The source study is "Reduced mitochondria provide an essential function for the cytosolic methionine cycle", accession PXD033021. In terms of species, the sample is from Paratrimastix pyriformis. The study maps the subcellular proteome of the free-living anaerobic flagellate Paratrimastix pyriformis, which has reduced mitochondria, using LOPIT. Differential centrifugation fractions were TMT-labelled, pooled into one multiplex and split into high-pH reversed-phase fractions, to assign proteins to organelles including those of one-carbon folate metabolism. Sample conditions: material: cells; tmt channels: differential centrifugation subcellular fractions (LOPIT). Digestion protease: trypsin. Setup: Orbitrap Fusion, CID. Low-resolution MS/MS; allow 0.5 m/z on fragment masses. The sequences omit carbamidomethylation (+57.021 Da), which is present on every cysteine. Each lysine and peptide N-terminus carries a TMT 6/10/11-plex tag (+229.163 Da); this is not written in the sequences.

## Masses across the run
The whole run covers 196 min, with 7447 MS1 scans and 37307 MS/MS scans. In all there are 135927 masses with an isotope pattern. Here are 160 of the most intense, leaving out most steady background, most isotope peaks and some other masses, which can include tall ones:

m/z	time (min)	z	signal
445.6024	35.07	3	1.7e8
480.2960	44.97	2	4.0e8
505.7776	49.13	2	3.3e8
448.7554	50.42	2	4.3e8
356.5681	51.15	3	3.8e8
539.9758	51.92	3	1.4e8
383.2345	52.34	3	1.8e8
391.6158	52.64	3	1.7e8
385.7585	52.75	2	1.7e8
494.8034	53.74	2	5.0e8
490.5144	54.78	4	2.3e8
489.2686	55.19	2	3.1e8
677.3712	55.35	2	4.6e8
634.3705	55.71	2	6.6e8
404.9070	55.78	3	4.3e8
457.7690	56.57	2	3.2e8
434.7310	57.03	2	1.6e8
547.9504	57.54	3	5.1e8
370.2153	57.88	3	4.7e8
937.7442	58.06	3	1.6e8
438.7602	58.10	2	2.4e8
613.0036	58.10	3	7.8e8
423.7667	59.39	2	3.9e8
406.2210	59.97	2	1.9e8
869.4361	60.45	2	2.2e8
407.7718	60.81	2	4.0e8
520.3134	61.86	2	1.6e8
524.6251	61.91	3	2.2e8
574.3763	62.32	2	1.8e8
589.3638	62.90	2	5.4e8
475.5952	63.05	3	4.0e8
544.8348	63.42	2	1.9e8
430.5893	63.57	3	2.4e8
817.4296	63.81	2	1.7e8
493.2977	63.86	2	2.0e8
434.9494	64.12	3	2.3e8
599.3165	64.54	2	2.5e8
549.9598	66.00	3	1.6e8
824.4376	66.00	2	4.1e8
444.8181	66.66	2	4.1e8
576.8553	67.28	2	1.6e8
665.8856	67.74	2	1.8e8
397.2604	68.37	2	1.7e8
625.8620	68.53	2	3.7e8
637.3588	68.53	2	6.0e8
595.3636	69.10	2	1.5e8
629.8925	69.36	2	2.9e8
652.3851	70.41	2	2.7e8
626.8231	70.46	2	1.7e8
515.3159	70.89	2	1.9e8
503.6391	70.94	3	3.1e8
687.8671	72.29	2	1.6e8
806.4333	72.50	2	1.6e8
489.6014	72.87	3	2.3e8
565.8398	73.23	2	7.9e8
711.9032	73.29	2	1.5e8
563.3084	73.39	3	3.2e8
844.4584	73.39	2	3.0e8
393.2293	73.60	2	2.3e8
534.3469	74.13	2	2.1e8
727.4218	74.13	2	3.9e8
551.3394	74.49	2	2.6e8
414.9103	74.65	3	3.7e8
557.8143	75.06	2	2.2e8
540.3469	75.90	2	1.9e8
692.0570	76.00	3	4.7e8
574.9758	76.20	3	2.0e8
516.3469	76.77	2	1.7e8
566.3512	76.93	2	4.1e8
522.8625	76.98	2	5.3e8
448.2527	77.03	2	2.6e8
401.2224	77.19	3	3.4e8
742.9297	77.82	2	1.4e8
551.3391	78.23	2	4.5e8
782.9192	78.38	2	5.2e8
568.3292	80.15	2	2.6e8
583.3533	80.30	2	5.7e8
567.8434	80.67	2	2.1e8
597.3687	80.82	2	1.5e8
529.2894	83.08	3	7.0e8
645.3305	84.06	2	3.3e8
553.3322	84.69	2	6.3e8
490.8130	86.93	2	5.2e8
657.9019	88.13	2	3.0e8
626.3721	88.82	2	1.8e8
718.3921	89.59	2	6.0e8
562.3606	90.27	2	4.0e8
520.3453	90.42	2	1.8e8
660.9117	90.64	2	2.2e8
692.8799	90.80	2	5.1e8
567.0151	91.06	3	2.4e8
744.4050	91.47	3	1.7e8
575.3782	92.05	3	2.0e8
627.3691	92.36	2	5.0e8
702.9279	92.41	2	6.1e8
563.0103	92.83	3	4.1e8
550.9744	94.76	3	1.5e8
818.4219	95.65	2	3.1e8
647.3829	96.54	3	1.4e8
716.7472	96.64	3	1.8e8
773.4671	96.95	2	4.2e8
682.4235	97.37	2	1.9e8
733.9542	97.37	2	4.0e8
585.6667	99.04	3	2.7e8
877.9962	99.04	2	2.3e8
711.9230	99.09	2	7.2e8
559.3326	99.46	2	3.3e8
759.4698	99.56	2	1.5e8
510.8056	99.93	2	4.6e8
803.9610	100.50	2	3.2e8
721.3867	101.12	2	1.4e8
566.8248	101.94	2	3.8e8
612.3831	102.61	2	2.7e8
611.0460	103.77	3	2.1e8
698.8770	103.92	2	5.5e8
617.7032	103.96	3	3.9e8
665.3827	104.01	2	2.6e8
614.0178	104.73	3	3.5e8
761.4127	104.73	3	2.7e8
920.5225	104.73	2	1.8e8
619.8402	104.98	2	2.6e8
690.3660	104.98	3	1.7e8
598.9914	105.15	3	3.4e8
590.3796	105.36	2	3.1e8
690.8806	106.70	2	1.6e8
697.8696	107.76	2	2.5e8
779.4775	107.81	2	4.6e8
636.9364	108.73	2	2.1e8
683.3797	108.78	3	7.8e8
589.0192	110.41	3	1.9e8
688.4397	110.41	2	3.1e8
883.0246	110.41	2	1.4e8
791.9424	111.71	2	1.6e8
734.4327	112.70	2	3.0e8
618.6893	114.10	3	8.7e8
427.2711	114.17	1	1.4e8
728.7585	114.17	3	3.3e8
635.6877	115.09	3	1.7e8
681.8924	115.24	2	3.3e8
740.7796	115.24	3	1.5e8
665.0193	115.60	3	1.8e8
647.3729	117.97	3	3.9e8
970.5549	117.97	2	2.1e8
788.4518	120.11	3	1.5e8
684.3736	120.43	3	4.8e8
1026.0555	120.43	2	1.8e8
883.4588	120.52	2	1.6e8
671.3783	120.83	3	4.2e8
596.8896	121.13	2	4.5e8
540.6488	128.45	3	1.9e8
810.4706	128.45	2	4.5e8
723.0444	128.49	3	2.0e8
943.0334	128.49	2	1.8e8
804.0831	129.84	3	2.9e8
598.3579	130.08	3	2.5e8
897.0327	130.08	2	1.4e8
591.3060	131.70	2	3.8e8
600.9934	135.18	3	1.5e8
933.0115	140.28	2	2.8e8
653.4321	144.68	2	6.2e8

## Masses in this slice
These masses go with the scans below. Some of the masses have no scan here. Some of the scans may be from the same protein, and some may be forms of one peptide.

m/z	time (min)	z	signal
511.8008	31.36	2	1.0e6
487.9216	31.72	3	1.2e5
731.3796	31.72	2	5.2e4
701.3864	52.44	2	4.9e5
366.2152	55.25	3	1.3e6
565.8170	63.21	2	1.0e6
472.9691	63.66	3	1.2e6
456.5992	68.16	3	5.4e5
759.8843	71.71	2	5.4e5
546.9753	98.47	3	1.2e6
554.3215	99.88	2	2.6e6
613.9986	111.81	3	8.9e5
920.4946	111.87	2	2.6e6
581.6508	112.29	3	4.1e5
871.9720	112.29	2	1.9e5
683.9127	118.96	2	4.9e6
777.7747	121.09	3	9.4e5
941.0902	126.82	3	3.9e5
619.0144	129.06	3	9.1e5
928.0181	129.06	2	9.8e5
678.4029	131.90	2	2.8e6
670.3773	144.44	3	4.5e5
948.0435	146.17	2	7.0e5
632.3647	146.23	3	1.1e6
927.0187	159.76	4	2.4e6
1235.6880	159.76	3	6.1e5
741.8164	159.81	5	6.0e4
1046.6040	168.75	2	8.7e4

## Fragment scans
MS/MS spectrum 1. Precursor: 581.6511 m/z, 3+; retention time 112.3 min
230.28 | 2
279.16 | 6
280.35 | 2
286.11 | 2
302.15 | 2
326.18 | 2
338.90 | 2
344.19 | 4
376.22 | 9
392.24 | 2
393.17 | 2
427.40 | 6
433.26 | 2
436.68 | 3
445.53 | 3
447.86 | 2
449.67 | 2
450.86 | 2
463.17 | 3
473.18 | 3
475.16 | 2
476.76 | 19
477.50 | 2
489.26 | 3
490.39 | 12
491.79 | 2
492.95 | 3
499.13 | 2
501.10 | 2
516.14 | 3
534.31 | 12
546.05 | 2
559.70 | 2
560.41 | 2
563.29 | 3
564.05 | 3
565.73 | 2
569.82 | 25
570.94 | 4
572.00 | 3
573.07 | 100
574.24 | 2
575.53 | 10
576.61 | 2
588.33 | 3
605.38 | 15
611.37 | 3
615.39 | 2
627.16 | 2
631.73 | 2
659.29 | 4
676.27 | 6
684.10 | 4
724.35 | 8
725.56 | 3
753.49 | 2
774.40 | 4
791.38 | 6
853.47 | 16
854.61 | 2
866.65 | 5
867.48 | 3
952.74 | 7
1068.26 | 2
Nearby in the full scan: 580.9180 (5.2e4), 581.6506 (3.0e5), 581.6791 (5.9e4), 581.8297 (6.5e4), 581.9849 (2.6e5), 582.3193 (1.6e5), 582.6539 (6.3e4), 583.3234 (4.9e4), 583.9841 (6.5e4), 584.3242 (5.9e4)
Peak labels: y(1) +K 376.22; y(2) +N 490.39; y(3) +D 605.38; y(4) +A 676.27; y(5) +D 791.38; b(3) +YFA 611.37; b(4) +I 724.35; b(5) +E 853.47; b(5)++ 427.40; b(6)++ +V 476.76; b(7)++ +D 534.31; b(8)++ +A 569.82; y(3)-NH3 588.33; y(4)-NH3 659.29; b(5) M+1 854.61
Likeliest peptide: YFAIEVDADNK (0.99)

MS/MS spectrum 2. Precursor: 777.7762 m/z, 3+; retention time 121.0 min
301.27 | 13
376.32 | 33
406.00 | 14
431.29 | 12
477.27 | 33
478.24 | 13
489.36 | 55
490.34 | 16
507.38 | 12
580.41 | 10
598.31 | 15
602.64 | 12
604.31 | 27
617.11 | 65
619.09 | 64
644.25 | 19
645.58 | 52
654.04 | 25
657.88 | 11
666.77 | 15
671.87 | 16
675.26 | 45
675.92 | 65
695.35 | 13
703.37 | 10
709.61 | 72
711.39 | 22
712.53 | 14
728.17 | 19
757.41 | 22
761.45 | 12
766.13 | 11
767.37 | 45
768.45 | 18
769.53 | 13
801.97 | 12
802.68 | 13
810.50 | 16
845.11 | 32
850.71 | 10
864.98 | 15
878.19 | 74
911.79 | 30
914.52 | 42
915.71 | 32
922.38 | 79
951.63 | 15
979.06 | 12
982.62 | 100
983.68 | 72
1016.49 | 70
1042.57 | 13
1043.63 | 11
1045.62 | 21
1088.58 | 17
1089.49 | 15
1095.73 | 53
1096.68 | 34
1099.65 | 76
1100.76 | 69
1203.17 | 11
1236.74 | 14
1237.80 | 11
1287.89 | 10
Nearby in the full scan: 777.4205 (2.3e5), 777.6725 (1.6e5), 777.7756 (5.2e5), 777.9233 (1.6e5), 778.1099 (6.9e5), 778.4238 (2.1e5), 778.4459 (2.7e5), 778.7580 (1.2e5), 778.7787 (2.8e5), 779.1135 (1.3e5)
Peak labels: y(1) +K 376.32; y(2) +L 489.36; y(3) +D 604.31; y(4) +Y 767.37; y(5) +F 914.52; y(6) +Q 1042.57; y(7) +G 1099.65; y(8) +H 1236.74; y(8)++ 619.09; y(9)++ +I 675.26; y(11)++ +GD 761.45; y(16)++ 1016.49; b(1) +A 301.27; b(4) +PVT 598.31; b(5) +I 711.39; b(6) +V 810.50; b(8) +GD 982.62; b(9) +I 1095.73; b(10)++ +H 617.11; b(11)++ +G 645.58; b(12)++ +Q 709.61; b(15)++ +FYD 922.38; y(12)-H2O++ 801.97; b(4)-H2O 580.41; y(2) M+1 490.34; y(4) M+1 768.45; b(8) M+1 983.68; y(6) M+1 1043.63; b(9) M+1 1096.68; y(8) M+1 1237.80
Likeliest peptide: APVTIVGDIHGQFYDLK (0.99)

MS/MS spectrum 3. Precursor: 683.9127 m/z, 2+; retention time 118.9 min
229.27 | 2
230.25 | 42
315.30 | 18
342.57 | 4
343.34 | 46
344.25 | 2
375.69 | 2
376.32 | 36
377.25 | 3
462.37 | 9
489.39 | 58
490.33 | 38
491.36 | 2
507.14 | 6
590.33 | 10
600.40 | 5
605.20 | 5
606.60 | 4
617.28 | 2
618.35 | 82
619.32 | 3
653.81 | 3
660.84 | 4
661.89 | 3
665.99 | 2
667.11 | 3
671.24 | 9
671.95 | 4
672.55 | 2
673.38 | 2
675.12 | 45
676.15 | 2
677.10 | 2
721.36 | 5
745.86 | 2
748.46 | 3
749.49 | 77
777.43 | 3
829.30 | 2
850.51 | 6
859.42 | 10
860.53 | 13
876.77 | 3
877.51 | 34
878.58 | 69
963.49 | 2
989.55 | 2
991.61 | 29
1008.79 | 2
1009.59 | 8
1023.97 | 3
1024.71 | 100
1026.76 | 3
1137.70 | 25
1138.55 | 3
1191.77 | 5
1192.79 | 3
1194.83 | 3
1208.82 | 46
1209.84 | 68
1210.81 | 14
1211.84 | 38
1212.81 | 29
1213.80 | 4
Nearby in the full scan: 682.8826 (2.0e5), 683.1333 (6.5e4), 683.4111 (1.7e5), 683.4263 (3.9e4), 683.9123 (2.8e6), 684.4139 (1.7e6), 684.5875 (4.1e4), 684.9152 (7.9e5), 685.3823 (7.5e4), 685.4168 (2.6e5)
Peak labels: y(1) +K 376.32; y(2) +L 489.39; y(4) +ME 749.49; y(5) +Q 877.51; y(6) +F 1024.71; b(1) +L 343.34; b(5) 878.58; b(6) +L 991.61; a(1) 315.30; a(2) 462.37; a(3) 590.33; a(5) 850.51; y(3) or b(3) 618.35; b(5)-H2O or y(5)-NH3 860.53; p-H2O++ 675.12; y(1) M+1 377.25
Likeliest peptide: LFQMELK (0.99)

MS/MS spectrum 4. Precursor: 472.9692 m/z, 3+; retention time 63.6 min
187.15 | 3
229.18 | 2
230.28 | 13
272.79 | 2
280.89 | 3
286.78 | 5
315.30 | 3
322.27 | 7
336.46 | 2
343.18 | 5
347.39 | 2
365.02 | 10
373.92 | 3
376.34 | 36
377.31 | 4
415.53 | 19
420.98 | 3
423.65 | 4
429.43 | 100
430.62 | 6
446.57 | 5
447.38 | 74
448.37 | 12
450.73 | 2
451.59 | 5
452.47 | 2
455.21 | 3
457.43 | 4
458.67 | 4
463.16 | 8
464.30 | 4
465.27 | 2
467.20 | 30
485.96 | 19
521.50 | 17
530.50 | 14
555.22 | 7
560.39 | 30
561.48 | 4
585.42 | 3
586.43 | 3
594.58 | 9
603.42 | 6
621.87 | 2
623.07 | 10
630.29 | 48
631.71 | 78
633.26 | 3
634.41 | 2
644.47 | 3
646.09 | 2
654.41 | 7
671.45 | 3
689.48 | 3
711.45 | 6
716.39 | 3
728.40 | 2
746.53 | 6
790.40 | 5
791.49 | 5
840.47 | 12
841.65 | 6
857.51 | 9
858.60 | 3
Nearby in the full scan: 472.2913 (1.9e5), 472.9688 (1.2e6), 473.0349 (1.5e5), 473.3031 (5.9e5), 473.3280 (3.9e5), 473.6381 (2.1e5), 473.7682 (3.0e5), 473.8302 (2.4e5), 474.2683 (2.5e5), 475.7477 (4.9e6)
Peak labels: y(1) +K 376.34; y(2) +A 447.38; y(3) +L 560.39; y(4) +A 631.71; b(6) 857.51; b(6)++ 429.43; b(7)++ +L 485.96; b(8)++ +A 521.50; p-H2O+++ 467.20; y(1) M+1 377.31; y(2) M+1 448.37; y(3) M+1 561.48; b(6) M+1 858.60
Likeliest peptide: REASLALAK (0.70)

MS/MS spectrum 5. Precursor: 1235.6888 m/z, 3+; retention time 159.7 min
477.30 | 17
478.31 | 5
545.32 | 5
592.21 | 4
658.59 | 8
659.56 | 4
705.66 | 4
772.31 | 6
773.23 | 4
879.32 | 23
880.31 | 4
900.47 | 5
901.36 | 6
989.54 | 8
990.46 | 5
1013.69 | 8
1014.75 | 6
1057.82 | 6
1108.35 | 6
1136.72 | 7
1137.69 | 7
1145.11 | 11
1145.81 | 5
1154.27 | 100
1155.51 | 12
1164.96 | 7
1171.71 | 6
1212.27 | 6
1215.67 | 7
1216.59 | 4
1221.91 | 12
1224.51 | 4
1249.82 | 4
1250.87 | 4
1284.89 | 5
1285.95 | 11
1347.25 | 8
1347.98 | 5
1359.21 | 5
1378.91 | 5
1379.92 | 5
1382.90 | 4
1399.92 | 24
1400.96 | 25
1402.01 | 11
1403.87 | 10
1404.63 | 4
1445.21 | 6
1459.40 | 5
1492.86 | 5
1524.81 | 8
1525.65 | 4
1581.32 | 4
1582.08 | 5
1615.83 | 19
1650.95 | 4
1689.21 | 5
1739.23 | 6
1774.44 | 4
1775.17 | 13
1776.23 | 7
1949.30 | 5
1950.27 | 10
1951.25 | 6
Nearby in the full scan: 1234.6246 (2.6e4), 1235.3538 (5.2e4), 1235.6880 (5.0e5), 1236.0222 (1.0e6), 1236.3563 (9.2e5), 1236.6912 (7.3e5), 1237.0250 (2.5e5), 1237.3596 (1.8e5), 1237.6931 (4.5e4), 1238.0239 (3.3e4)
Peak labels: y(4) 477.30; y(5) +D 592.21; y(9) 989.54; y(10) +F 1136.72; y(11) +L 1249.82; y(26)++ 1524.81; b(3) +TTL 545.32; b(4) +L 658.59; b(6) +NQ 900.47; b(7) +L 1013.69; b(9) +GT 1171.71; b(10) +I 1284.89; b(11) +D 1399.92; b(11)-NH3 1382.90; b(12)-H2O 1739.23; b(12)++ or y(22)+++ 879.32; y(19)-H2O++ or y(19)-NH3++ 1145.11; y(4) M+1 478.31; b(4) M+1 659.56; y(9) M+1 990.46; b(7) M+1 1014.75; b(11) M+1 1400.96
Likeliest peptide: TTLLNQLGTIDKPTTGTIELFGNIIDSQSR (0.99)

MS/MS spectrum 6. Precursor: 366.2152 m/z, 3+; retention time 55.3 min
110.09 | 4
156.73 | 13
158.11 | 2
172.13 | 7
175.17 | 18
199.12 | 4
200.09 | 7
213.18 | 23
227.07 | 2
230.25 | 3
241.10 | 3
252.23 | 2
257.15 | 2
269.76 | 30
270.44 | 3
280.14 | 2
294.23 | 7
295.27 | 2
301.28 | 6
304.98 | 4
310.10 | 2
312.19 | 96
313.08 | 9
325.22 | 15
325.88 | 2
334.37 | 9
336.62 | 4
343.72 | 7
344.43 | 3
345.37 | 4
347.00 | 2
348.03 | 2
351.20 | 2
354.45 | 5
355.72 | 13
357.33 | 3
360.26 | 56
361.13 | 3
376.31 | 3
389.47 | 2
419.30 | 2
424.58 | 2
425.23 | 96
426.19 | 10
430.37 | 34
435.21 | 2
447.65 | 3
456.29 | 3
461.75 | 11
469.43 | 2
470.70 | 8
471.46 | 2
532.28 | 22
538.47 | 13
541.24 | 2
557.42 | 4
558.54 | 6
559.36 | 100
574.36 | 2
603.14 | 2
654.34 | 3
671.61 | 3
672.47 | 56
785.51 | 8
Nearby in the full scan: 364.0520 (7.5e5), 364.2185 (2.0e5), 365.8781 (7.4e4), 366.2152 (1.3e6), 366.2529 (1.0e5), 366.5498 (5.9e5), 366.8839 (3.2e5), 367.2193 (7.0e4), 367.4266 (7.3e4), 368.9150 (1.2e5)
Peak labels: y(1) +R 175.17; y(2) +H 312.19; y(2)++ 156.73; y(3) +L 425.23; y(3)++ 213.18; y(4) +L 538.47; y(4)++ 269.76; y(5)++ +E 334.37; b(2) +EA 430.37; b(3) +E 559.36; b(4) +L 672.47; b(5) +L 785.51; b(6)++ +H 461.75; y(2)-H2O 294.23; y(5)-H2O++ 325.22; p-H2O+++ 360.26; imm H 110.09; y(3) M+1 426.19
Likeliest peptide: EAELLHR (0.99)

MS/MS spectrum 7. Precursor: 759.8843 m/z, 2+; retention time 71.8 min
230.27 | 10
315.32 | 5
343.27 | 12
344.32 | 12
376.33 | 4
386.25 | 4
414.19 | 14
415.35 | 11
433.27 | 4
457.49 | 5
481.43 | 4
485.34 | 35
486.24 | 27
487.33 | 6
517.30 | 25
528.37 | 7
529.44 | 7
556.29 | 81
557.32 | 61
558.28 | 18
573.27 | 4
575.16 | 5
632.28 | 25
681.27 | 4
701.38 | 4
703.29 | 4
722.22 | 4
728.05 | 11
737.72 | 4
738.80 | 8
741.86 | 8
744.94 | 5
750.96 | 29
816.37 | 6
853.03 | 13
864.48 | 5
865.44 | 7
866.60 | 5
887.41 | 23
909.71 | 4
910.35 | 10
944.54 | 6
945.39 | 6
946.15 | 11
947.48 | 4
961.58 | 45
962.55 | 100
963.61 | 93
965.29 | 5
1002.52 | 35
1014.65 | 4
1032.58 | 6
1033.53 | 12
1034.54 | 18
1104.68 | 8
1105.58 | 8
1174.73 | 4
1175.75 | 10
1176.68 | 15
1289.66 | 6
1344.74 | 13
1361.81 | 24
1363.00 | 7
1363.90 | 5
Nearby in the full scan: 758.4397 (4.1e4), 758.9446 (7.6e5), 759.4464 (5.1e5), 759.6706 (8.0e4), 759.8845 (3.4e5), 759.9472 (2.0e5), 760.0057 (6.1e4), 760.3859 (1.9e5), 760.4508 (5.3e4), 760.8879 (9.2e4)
Peak labels: y(6) 703.29; y(8) +LA 887.41; y(9) +D 1002.52; b(4) 632.28; b(6) +LA 816.37; b(11) 1344.74; y(6)-H2O++ 343.27; y(4) or b(3) 517.30; p-H2O++ 750.96
Likeliest peptide: TADDLAGEVQDR (0.60)

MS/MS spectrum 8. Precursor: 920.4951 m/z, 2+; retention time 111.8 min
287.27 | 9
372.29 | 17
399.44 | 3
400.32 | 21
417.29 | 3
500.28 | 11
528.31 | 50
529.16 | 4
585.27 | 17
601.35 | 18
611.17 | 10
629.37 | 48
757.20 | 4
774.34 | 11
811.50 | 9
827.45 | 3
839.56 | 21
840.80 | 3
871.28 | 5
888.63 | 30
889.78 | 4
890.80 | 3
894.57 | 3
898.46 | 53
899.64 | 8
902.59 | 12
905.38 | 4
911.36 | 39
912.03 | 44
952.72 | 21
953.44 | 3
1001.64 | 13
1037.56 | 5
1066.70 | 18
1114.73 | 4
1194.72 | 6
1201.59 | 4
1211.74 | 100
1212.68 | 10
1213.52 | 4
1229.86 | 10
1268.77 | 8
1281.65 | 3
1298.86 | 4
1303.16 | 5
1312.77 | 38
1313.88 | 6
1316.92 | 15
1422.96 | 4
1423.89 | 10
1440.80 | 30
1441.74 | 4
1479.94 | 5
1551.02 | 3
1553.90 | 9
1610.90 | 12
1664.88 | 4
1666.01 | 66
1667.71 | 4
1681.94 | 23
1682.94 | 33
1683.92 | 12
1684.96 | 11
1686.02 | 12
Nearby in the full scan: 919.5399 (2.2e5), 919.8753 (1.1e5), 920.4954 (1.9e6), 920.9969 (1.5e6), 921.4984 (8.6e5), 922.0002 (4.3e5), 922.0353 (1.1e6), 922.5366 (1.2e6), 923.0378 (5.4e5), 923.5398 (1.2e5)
Peak labels: y(5) 611.17; y(6) +Y 774.34; y(7) +N 888.63; y(8) +L 1001.64; y(9) +L 1114.73; y(10) +P 1211.74; y(11) +T 1312.77; y(12) +Q 1440.80; y(13) +I 1553.90; b(1) +G 287.27; b(2) +I 400.32; b(3) +Q 528.31; b(4) +T 629.37; b(6) +PL 839.56; b(7) +L 952.72; b(8) +N 1066.70; b(9) +Y 1229.86; b(10) +S 1316.92; b(11) +Y 1479.94; b(12) +A 1551.02; b(13) +D 1666.01; y(10)-NH3 1194.72; y(12)-H2O 1422.96; y(12)-NH3 1423.89; b(10)-H2O 1298.86; a(2) 372.29; a(3) 500.28; a(4) 601.35; a(6) 811.50; p-H2O++ 911.36; b(3) M+1 529.16; y(7) M+1 889.78; y(10) M+1 1212.68; y(11) M+1 1313.88; y(12) M+1 1441.74
Likeliest peptide: GIQTPLLNYSYADR (0.99)

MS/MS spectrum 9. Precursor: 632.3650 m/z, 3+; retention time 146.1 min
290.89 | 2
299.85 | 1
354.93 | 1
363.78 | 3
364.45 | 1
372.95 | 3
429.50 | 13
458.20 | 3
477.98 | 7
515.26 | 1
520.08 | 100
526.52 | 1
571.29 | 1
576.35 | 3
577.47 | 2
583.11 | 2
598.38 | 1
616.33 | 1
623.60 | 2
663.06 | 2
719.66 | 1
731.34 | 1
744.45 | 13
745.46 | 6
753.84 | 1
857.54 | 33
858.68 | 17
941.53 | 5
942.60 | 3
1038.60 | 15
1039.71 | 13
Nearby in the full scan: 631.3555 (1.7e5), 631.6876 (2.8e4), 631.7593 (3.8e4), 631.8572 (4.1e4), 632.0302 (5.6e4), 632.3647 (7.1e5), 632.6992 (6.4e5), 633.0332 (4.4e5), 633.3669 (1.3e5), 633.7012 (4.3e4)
Peak labels: y(3) +PWR 458.20; y(7) 941.53; y(8) +P 1038.60; y(8)++ 520.08; y(9)++ +L 576.35; b(5) 744.45; b(5)++ 372.95; b(6) +L 857.54; b(6)++ 429.50; b(7)++ +P 477.98; b(5) M+1 745.46; b(6) M+1 858.68; y(7) M+1 942.60
Likeliest peptide: LATTQLPPLCLPWR (0.99)

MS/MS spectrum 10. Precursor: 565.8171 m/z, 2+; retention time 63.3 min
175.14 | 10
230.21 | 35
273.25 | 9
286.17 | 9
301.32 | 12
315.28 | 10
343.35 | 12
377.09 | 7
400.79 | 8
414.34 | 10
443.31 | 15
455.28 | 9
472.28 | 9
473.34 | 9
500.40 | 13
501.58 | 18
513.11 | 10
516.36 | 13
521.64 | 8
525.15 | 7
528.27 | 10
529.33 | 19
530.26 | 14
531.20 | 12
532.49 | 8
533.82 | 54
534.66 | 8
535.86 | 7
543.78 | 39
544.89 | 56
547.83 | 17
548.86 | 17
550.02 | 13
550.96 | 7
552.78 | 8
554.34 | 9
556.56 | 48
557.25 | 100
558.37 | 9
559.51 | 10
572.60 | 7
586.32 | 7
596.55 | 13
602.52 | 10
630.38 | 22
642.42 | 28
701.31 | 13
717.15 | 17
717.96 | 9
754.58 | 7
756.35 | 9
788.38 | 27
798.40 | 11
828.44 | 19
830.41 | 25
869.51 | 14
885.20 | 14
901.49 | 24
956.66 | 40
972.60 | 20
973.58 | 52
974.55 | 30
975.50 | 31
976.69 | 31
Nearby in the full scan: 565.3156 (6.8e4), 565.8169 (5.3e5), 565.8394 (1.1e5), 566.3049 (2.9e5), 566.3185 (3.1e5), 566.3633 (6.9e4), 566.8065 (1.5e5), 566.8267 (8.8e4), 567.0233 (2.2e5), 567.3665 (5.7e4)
Peak labels: y(1) +R 175.14; y(6) 717.15; y(7) +I 830.41; b(1) +A 301.32; b(2) +I 414.34; b(3) +N 528.27; b(4) +N 642.42; b(5) +W 828.44; b(7) +GA 956.66; y(3)-NH3 286.17; y(5)-NH3 586.32; a(1) 273.25; a(3) 500.40; p-H2O++ 556.56; y(6) M+1 717.96
Likeliest peptide: AINNWGAR (0.95)

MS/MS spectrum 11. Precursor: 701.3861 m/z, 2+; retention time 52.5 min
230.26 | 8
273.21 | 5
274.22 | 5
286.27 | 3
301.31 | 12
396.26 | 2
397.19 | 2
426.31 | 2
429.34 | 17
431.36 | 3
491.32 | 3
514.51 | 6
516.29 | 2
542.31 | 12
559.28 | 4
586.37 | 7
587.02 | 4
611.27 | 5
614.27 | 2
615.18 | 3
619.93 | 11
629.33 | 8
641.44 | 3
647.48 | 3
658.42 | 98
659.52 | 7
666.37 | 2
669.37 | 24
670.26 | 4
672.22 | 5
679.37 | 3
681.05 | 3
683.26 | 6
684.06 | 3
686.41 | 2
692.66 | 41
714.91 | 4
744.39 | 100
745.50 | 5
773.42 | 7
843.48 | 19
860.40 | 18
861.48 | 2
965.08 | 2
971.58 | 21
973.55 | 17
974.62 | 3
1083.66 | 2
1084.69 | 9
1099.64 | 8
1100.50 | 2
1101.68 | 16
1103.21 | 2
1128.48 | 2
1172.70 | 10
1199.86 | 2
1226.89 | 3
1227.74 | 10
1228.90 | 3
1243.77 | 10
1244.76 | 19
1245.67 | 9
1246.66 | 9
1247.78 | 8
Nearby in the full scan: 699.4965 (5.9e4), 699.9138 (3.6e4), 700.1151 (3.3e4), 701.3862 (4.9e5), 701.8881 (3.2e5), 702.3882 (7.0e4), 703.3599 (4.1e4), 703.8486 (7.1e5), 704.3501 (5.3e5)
Peak labels: y(3) +QQR 431.36; y(4) +Q 559.28; y(5) +V 658.42; y(6) +D 773.42; y(7) +S 860.40; y(8) +L 973.55; y(9) +Q 1101.68; b(1) +A 301.31; b(2) +Q 429.34; b(4) +LS 629.33; b(5) +D 744.39; b(6) +V 843.48; b(7) +Q 971.58; b(8) +Q 1099.64; b(9) +Q 1227.74; y(2)-NH3 286.27; y(5)-NH3 641.44; y(9)-H2O 1083.66; a(1) 273.21; a(3) 514.51; b(3) or y(4)-NH3 542.31; p-H2O++ 692.66; y(5) M+1 659.52; b(5) M+1 745.50; y(7) M+1 861.48; y(8) M+1 974.62; b(8) M+1 1100.50; b(9) M+1 1228.90
Likeliest peptide: AQLSDVQQQR (0.99)

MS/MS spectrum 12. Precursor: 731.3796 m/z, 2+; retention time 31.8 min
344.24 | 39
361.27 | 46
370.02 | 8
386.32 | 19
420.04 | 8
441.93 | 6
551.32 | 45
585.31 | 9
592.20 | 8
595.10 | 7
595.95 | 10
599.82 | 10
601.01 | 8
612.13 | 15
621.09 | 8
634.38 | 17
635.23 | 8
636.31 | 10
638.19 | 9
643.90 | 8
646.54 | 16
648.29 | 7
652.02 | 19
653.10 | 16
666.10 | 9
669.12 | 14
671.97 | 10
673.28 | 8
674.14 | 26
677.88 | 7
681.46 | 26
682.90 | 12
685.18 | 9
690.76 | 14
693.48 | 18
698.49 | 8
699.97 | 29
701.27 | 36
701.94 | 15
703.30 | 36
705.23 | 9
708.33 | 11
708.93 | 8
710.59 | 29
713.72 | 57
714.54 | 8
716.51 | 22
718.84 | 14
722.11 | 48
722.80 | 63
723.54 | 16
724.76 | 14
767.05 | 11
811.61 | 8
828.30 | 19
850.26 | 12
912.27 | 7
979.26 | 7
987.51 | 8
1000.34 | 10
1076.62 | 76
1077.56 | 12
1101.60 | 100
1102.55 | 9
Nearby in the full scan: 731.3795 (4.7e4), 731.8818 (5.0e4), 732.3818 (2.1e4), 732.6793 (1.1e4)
Peak labels: y(3) +VSR 361.27; y(6) +ASD 634.38; y(10) 1076.62; b(1) +R 386.32; b(8) 1101.60; b(8)++ 551.32; y(3)-NH3 344.24; b(4)-H2O 681.46; p-H2O++ 722.80; y(6) M+1 635.23; y(10) M+1 1077.56; b(8) M+1 1102.55
Likeliest peptide: RPESEASDVSR (0.99)

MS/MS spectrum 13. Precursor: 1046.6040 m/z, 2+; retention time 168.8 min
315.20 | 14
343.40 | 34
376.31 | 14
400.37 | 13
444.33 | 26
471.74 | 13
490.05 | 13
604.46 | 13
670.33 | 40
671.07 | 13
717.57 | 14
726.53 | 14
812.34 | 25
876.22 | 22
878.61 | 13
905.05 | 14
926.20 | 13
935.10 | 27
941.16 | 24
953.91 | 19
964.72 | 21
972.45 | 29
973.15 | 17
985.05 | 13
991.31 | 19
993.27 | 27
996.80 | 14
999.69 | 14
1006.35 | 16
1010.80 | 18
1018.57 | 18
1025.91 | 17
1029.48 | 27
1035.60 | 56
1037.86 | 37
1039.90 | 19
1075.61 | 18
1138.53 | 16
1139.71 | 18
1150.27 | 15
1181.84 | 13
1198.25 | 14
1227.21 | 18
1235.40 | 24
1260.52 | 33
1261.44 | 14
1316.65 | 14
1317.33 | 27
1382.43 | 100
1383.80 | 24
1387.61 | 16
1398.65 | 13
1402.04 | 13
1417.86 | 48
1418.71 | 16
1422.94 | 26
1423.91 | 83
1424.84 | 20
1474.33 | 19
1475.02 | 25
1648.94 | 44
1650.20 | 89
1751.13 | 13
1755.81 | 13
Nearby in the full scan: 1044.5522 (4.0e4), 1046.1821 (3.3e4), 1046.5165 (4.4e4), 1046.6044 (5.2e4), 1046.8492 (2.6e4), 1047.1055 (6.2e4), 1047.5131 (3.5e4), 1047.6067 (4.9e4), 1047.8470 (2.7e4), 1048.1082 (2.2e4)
Peak labels: y(7) 812.34; y(10) +TPE 1139.71; y(12) +PW 1422.94; y(14) +PE 1648.94; b(1) +L 343.40; b(2) +T 444.33; b(4) +PE 670.33; a(1) 315.20; p-H2O++ 1037.86
Likeliest peptide: LTPEPWTPEQVLALIR (0.25)

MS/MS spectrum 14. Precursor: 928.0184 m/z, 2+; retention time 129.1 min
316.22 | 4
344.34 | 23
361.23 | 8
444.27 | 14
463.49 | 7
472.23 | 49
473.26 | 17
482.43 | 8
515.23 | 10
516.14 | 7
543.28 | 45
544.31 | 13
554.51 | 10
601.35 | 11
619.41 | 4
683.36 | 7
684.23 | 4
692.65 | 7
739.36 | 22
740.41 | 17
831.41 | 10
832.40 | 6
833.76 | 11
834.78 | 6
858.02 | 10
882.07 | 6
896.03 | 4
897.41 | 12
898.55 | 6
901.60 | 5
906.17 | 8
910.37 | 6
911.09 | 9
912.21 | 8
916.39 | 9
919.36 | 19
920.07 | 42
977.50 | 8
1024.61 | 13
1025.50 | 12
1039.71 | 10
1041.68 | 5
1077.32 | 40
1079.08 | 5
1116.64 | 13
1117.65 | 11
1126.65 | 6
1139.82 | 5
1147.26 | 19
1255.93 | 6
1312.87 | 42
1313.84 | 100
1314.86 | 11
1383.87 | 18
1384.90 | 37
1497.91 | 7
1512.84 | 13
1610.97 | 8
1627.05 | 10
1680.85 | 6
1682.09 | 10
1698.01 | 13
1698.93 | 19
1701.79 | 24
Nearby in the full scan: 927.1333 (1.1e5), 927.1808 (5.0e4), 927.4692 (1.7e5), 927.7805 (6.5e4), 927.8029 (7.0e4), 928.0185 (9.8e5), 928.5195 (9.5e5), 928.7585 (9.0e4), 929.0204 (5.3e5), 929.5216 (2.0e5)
Peak labels: y(5) 601.35; y(7) +TE 831.41; y(9) +WV 1116.64; y(11) +PV 1312.87; y(12)++ +A 692.65; b(1) +N 344.34; b(3) +QA 543.28; b(5) +PV 739.36; b(7) +WV 1024.61; b(13) 1680.85; y(12)-H2O++ 683.36; a(1) 316.22; a(2) 444.27; a(3) 515.23; a(6) 897.41; b(2) or y(4) 472.23; y(12) or b(10) 1383.87; p-H2O++ 919.36; b(3) M+1 544.31; y(7) M+1 832.40; y(9) M+1 1117.65
Likeliest peptide: NQAPVWVTEELLAR (0.99)

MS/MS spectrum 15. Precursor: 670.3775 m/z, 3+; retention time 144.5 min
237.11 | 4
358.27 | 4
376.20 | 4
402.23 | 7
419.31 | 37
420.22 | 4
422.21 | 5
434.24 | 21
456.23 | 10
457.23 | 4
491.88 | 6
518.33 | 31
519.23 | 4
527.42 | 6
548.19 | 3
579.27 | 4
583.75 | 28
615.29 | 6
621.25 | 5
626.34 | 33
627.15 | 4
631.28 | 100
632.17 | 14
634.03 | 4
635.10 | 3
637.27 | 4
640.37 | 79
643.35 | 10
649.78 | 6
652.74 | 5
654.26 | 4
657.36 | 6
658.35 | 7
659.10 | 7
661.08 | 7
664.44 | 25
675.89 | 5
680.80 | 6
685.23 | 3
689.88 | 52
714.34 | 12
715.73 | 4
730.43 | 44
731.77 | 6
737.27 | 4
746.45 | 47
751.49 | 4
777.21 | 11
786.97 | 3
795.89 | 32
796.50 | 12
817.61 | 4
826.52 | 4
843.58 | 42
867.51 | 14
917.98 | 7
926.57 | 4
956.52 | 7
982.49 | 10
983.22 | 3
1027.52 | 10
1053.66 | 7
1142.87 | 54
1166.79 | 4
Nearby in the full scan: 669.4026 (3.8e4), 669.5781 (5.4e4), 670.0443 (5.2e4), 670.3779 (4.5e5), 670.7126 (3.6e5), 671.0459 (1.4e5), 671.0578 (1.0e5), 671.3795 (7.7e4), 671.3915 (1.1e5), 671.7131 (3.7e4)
Peak labels: none made
Likeliest peptide: no confident match

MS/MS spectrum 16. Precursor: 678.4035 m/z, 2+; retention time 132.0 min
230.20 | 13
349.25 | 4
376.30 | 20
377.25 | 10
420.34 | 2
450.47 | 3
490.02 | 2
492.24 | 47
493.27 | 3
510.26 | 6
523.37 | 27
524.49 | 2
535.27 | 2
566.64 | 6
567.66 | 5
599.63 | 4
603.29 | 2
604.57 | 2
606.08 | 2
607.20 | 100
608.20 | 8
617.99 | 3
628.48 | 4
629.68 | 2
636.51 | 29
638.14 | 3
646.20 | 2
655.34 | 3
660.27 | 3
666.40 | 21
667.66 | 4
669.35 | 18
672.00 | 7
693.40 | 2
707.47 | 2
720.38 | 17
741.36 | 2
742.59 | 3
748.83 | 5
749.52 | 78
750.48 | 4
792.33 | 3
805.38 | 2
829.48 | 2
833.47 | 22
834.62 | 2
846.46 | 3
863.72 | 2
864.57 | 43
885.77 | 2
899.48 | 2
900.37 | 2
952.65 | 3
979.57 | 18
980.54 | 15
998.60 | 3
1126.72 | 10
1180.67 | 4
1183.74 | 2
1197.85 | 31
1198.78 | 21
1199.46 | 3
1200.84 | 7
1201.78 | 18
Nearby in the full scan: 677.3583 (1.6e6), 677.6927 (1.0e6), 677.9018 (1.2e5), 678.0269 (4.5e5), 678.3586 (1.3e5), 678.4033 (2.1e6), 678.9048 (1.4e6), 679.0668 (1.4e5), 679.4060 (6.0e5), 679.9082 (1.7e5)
Peak labels: y(1) +K 376.30; y(2) +F 523.37; y(3) +L 636.51; y(4) +I 749.52; y(5) +D 864.57; y(6) +D 979.57; b(1) +F 377.25; b(2) +D 492.24; b(3) +D 607.20; b(4) +I 720.38; b(5) +L 833.47; y(5)-H2O 846.46; a(1) 349.25; p-H2O++ 669.35; b(2) M+1 493.27; y(2) M+1 524.49; b(3) M+1 608.20; y(4) M+1 750.48; b(5) M+1 834.62
Likeliest peptide: FDDILFK (0.99)

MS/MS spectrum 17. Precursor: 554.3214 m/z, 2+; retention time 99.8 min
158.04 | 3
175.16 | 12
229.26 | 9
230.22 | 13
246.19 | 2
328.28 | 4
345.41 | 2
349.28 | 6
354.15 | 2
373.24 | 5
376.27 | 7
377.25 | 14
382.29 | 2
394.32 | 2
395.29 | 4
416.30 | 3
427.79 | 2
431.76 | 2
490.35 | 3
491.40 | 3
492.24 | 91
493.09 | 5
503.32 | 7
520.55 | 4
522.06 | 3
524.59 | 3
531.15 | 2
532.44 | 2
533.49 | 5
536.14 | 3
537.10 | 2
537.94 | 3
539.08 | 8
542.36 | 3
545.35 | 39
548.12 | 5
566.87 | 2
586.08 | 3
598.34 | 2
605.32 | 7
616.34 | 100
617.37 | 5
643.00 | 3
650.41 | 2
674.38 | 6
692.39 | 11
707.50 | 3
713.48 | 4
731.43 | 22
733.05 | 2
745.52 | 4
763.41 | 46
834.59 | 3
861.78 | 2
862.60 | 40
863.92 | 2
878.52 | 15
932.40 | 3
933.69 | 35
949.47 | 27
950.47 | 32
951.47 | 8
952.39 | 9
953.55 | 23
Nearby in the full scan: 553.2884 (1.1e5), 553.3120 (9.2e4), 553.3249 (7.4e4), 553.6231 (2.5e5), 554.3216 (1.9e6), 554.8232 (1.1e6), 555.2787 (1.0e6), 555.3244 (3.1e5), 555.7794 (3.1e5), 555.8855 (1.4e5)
Peak labels: y(1) +R 175.16; y(2) +A 246.19; y(4) +AV 416.30; y(5) +S 503.32; y(6) +L 616.34; y(7) +D 731.43; b(1) +F 377.25; b(2) +D 492.24; b(3) +L 605.32; b(4) +S 692.39; b(5) +A 763.41; b(6) +V 862.60; b(7) +A 933.69; y(2)-NH3 229.26; y(3)-NH3 328.28; y(6)-H2O 598.34; y(7)-H2O 713.48; b(4)-H2O 674.38; b(5)-H2O 745.52; a(1) 349.28; p-H2O++ 545.35; b(2) M+1 493.09; y(6) M+1 617.37
Likeliest peptide: FDLSAVAR (0.99)

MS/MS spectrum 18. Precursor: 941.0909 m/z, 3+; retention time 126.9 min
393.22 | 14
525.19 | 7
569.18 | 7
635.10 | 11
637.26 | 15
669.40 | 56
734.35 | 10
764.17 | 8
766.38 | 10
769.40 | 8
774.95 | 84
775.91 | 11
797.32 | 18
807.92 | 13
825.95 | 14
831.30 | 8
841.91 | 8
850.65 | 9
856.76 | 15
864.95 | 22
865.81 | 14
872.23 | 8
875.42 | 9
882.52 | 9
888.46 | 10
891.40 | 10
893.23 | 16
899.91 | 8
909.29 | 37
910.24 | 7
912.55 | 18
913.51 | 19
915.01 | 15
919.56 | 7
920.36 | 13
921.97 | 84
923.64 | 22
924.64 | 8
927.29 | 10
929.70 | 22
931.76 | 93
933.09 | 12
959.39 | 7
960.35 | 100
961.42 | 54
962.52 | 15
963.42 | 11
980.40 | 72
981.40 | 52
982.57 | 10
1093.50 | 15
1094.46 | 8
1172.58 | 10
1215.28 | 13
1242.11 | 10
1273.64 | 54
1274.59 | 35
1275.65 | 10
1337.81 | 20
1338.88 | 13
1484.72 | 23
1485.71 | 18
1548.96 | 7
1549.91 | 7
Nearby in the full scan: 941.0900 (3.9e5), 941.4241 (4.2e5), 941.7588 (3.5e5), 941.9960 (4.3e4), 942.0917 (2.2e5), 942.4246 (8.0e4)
Peak labels: y(5) 635.10; y(6) +E 764.17; y(7) +E 893.23; y(8) +S 980.40; y(9) +I 1093.50; y(11) +PF 1337.81; y(11)++ 669.40; y(13) +PN 1548.96; y(13)++ 774.95; y(16)++ +PDT 931.76; b(4) 797.32; b(5) +Y 960.35; b(7) +PD 1172.58; b(8) +T 1273.64; b(10) +PN 1484.72; b(12)++ +PF 864.95; y(7)-H2O 875.42; b(13)-H2O++ 912.55; a(4) 769.40; y(3) or b(1) 393.22; y(20)++ or b(18)++ 1215.28; b(5) M+1 961.42; y(8) M+1 981.40; y(9) M+1 1094.46; b(8) M+1 1274.59; y(11) M+1 1338.88; b(10) M+1 1485.71; y(13) M+1 1549.91
Likeliest peptide: YDCEYPDTPNPFISEEELAM(ox)R (0.99)

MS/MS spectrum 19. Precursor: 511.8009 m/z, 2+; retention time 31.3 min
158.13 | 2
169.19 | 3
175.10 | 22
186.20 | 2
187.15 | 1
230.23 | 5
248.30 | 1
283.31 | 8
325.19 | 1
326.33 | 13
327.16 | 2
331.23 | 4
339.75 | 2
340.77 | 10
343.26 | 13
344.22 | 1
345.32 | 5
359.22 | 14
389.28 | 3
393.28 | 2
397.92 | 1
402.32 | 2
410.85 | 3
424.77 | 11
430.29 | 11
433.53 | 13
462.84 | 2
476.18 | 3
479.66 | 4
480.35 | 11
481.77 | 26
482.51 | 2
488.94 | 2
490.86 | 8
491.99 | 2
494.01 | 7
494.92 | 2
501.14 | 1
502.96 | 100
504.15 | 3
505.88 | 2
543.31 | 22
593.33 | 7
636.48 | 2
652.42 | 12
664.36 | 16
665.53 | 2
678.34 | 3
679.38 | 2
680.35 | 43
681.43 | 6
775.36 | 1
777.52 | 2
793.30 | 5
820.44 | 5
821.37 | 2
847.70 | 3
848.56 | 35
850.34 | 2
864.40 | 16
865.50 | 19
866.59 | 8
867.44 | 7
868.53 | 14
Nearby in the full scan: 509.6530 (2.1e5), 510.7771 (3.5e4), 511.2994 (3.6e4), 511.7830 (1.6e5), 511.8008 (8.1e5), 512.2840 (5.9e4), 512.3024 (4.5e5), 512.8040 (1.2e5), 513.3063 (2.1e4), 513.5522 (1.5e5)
Peak labels: y(1) +R 175.10; y(3) +PA 343.26; y(4) +H 480.35; y(5) +L 593.33; y(6) +A 664.36; b(1) +E 359.22; b(2) +A 430.29; b(3) +L 543.31; b(4) +H 680.35; b(4)++ 340.77; b(5) +P 777.52; b(6) +A 848.56; b(6)++ 424.77; y(1)-NH3 158.13; a(1) 331.23; a(2) 402.32; a(4) 652.42; a(6) 820.44; p-H2O++ 502.96; y(6) M+1 665.53; b(4) M+1 681.43
Likeliest peptide: EALHPAR (0.99)

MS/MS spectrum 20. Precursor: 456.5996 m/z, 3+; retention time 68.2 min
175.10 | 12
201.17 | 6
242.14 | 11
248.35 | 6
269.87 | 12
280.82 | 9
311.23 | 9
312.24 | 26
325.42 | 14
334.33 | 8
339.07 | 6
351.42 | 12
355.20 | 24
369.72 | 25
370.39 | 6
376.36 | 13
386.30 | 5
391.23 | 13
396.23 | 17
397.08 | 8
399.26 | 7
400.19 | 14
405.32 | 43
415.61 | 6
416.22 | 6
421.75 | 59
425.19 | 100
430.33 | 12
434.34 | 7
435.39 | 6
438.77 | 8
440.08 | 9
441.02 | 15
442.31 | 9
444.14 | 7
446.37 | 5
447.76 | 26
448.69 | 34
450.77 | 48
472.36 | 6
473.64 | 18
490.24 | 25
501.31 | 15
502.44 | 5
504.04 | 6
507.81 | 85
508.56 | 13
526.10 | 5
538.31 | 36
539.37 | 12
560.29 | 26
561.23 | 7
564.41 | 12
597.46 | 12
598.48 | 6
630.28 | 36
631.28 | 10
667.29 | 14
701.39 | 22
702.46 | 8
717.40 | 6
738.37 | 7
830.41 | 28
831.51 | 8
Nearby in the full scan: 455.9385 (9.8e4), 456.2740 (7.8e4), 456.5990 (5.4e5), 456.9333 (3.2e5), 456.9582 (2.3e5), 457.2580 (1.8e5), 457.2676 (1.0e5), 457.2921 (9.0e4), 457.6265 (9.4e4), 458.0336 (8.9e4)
Against scan 6, the neutral mass is about 271.15 Da heavier. Recurring here: that scan's y(1), y(2), y(3), y(4), y(4)++ and y(5)++. Shifted by that mass, divided by the ion's charge: scan 6's b(2) to 701.39 (b(5) here), b(3) to 830.41 (b(6) here), b(6)++ to 597.46 (b(9)++ here).
Peak labels: y(1) +R 175.10; y(2) +H 312.24; y(3) +L 425.19; y(4) +L 538.31; y(4)++ 269.87; y(5) +E 667.29; y(5)++ 334.33; y(6) +A 738.37; y(6)++ 369.72; y(7)++ +E 434.34; b(2) +TV 430.33; b(3) +A 501.31; b(4) +E 630.28; b(5) +A 701.39; b(5)++ 351.42; b(6) +E 830.41; b(6)++ 415.61; b(7)++ +L 472.36; b(9)++ +LH 597.46; p-H2O+++ 450.77; b(3) M+1 502.44; y(4) M+1 539.37; b(4) M+1 631.28; b(5) M+1 702.46; b(6) M+1 831.51
Likeliest peptide: TVAEAELLHR (0.99)

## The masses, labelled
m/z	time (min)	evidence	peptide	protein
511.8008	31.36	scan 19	EALHPAR	Man1/Src1-like C-terminal domain-containing protein (A0ABQ8UGJ0)
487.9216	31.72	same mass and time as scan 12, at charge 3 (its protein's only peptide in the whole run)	RPESEASDVSR	Uncharacterized protein (A0ABQ8UFB6) (rests on one peptide)
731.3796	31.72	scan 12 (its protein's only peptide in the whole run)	RPESEASDVSR	Uncharacterized protein (A0ABQ8UFB6) (rests on one peptide)
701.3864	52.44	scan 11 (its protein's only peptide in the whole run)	AQLSDVQQQR	Uncharacterized protein (A0ABQ8UIE0) (rests on one peptide)
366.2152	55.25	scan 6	EAELLHR	EamA family transporter (A0ABQ8US32)
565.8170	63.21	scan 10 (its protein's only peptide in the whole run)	AINNWGAR	Acylphosphatase-like domain-containing protein (A0ABQ8UPJ6) (rests on one peptide)
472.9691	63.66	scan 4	REASLALAK (uncertain)	non-specific serine/threonine protein kinase (A0ABQ8UTG0), if the peptide is right
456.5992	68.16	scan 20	TVAEAELLHR	EamA family transporter (A0ABQ8US32)
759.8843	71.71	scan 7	TADDLAGEVQDR (uncertain)	non-specific serine/threonine protein kinase (A0ABQ8UTG0), if the peptide is right
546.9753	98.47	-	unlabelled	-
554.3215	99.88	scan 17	FDLSAVAR	N-acetylglucosamine-1-phosphotransferase subunits alpha/beta (A0ABQ8UGE0)
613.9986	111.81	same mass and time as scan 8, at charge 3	GIQTPLLNYSYADR	Penicillin acylase 2 (A0ABQ8UCX8)
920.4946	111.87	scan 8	GIQTPLLNYSYADR	Penicillin acylase 2 (A0ABQ8UCX8)
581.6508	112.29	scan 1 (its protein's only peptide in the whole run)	YFAIEVDADNK	Calponin-homology (CH) domain-containing protein (A0ABQ8UVR9) (rests on one peptide)
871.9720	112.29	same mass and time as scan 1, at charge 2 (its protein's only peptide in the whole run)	YFAIEVDADNK	Calponin-homology (CH) domain-containing protein (A0ABQ8UVR9) (rests on one peptide)
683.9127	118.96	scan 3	LFQMELK	Penicillin acylase 2 (A0ABQ8UCX8)
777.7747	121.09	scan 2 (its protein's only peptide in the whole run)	APVTIVGDIHGQFYDLK	Serine/threonine-protein phosphatase (A0ABQ8UG76) (rests on one peptide)
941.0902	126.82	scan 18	YDCEYPDTPNPFISEEELAM(ox)R	Man1/Src1-like C-terminal domain-containing protein (A0ABQ8UGJ0)
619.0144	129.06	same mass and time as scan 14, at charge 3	NQAPVWVTEELLAR	N-acetylglucosamine-1-phosphotransferase subunits alpha/beta (A0ABQ8UGE0)
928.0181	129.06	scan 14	NQAPVWVTEELLAR	N-acetylglucosamine-1-phosphotransferase subunits alpha/beta (A0ABQ8UGE0)
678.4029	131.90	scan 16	FDDILFK	N-acetylglucosamine-1-phosphotransferase subunits alpha/beta (A0ABQ8UGE0)
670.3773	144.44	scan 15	unlabelled	-
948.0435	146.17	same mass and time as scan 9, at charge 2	LATTQLPPLCLPWR	Man1/Src1-like C-terminal domain-containing protein (A0ABQ8UGJ0)
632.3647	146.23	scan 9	LATTQLPPLCLPWR	Man1/Src1-like C-terminal domain-containing protein (A0ABQ8UGJ0)
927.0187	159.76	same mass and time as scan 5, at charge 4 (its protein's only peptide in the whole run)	TTLLNQLGTIDKPTTGTIELFGNIIDSQSR	ABC transporter H family member 2 (A0ABQ8UCT6) (rests on one peptide)
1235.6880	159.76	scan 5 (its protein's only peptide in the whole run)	TTLLNQLGTIDKPTTGTIELFGNIIDSQSR	ABC transporter H family member 2 (A0ABQ8UCT6) (rests on one peptide)
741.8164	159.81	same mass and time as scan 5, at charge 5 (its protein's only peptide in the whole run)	TTLLNQLGTIDKPTTGTIELFGNIIDSQSR	ABC transporter H family member 2 (A0ABQ8UCT6) (rests on one peptide)
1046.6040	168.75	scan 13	LTPEPWTPEQVLALIR (only a guess)	Penicillin acylase 2 (A0ABQ8UCX8), if the peptide is right

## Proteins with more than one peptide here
- Scans 3 and 8: 2 peptides of Penicillin acylase 2 (PAPYR_10525, A0ABQ8UCX8). These scans cover residues 67-73 and 737-750 of its 1042 residues. Scan 13 may belong here too.
- Scans 6 and 20: 2 peptides of EamA family transporter (PAPYR_3150, A0ABQ8US32). These scans cover residues 479-488 of its 3245 residues.
- Scans 9, 18 and 19: 3 peptides of Man1/Src1-like C-terminal domain-containing protein (PAPYR_8339, A0ABQ8UGJ0). These scans cover residues 410-430 and 549-569 of its 850 residues.
- Scans 14, 16 and 17: 3 peptides of N-acetylglucosamine-1-phosphotransferase subunits alpha/beta (PAPYR_7031, A0ABQ8UGE0). These scans cover residues 502-509, 926-939 and 983-989 of its 1119 residues.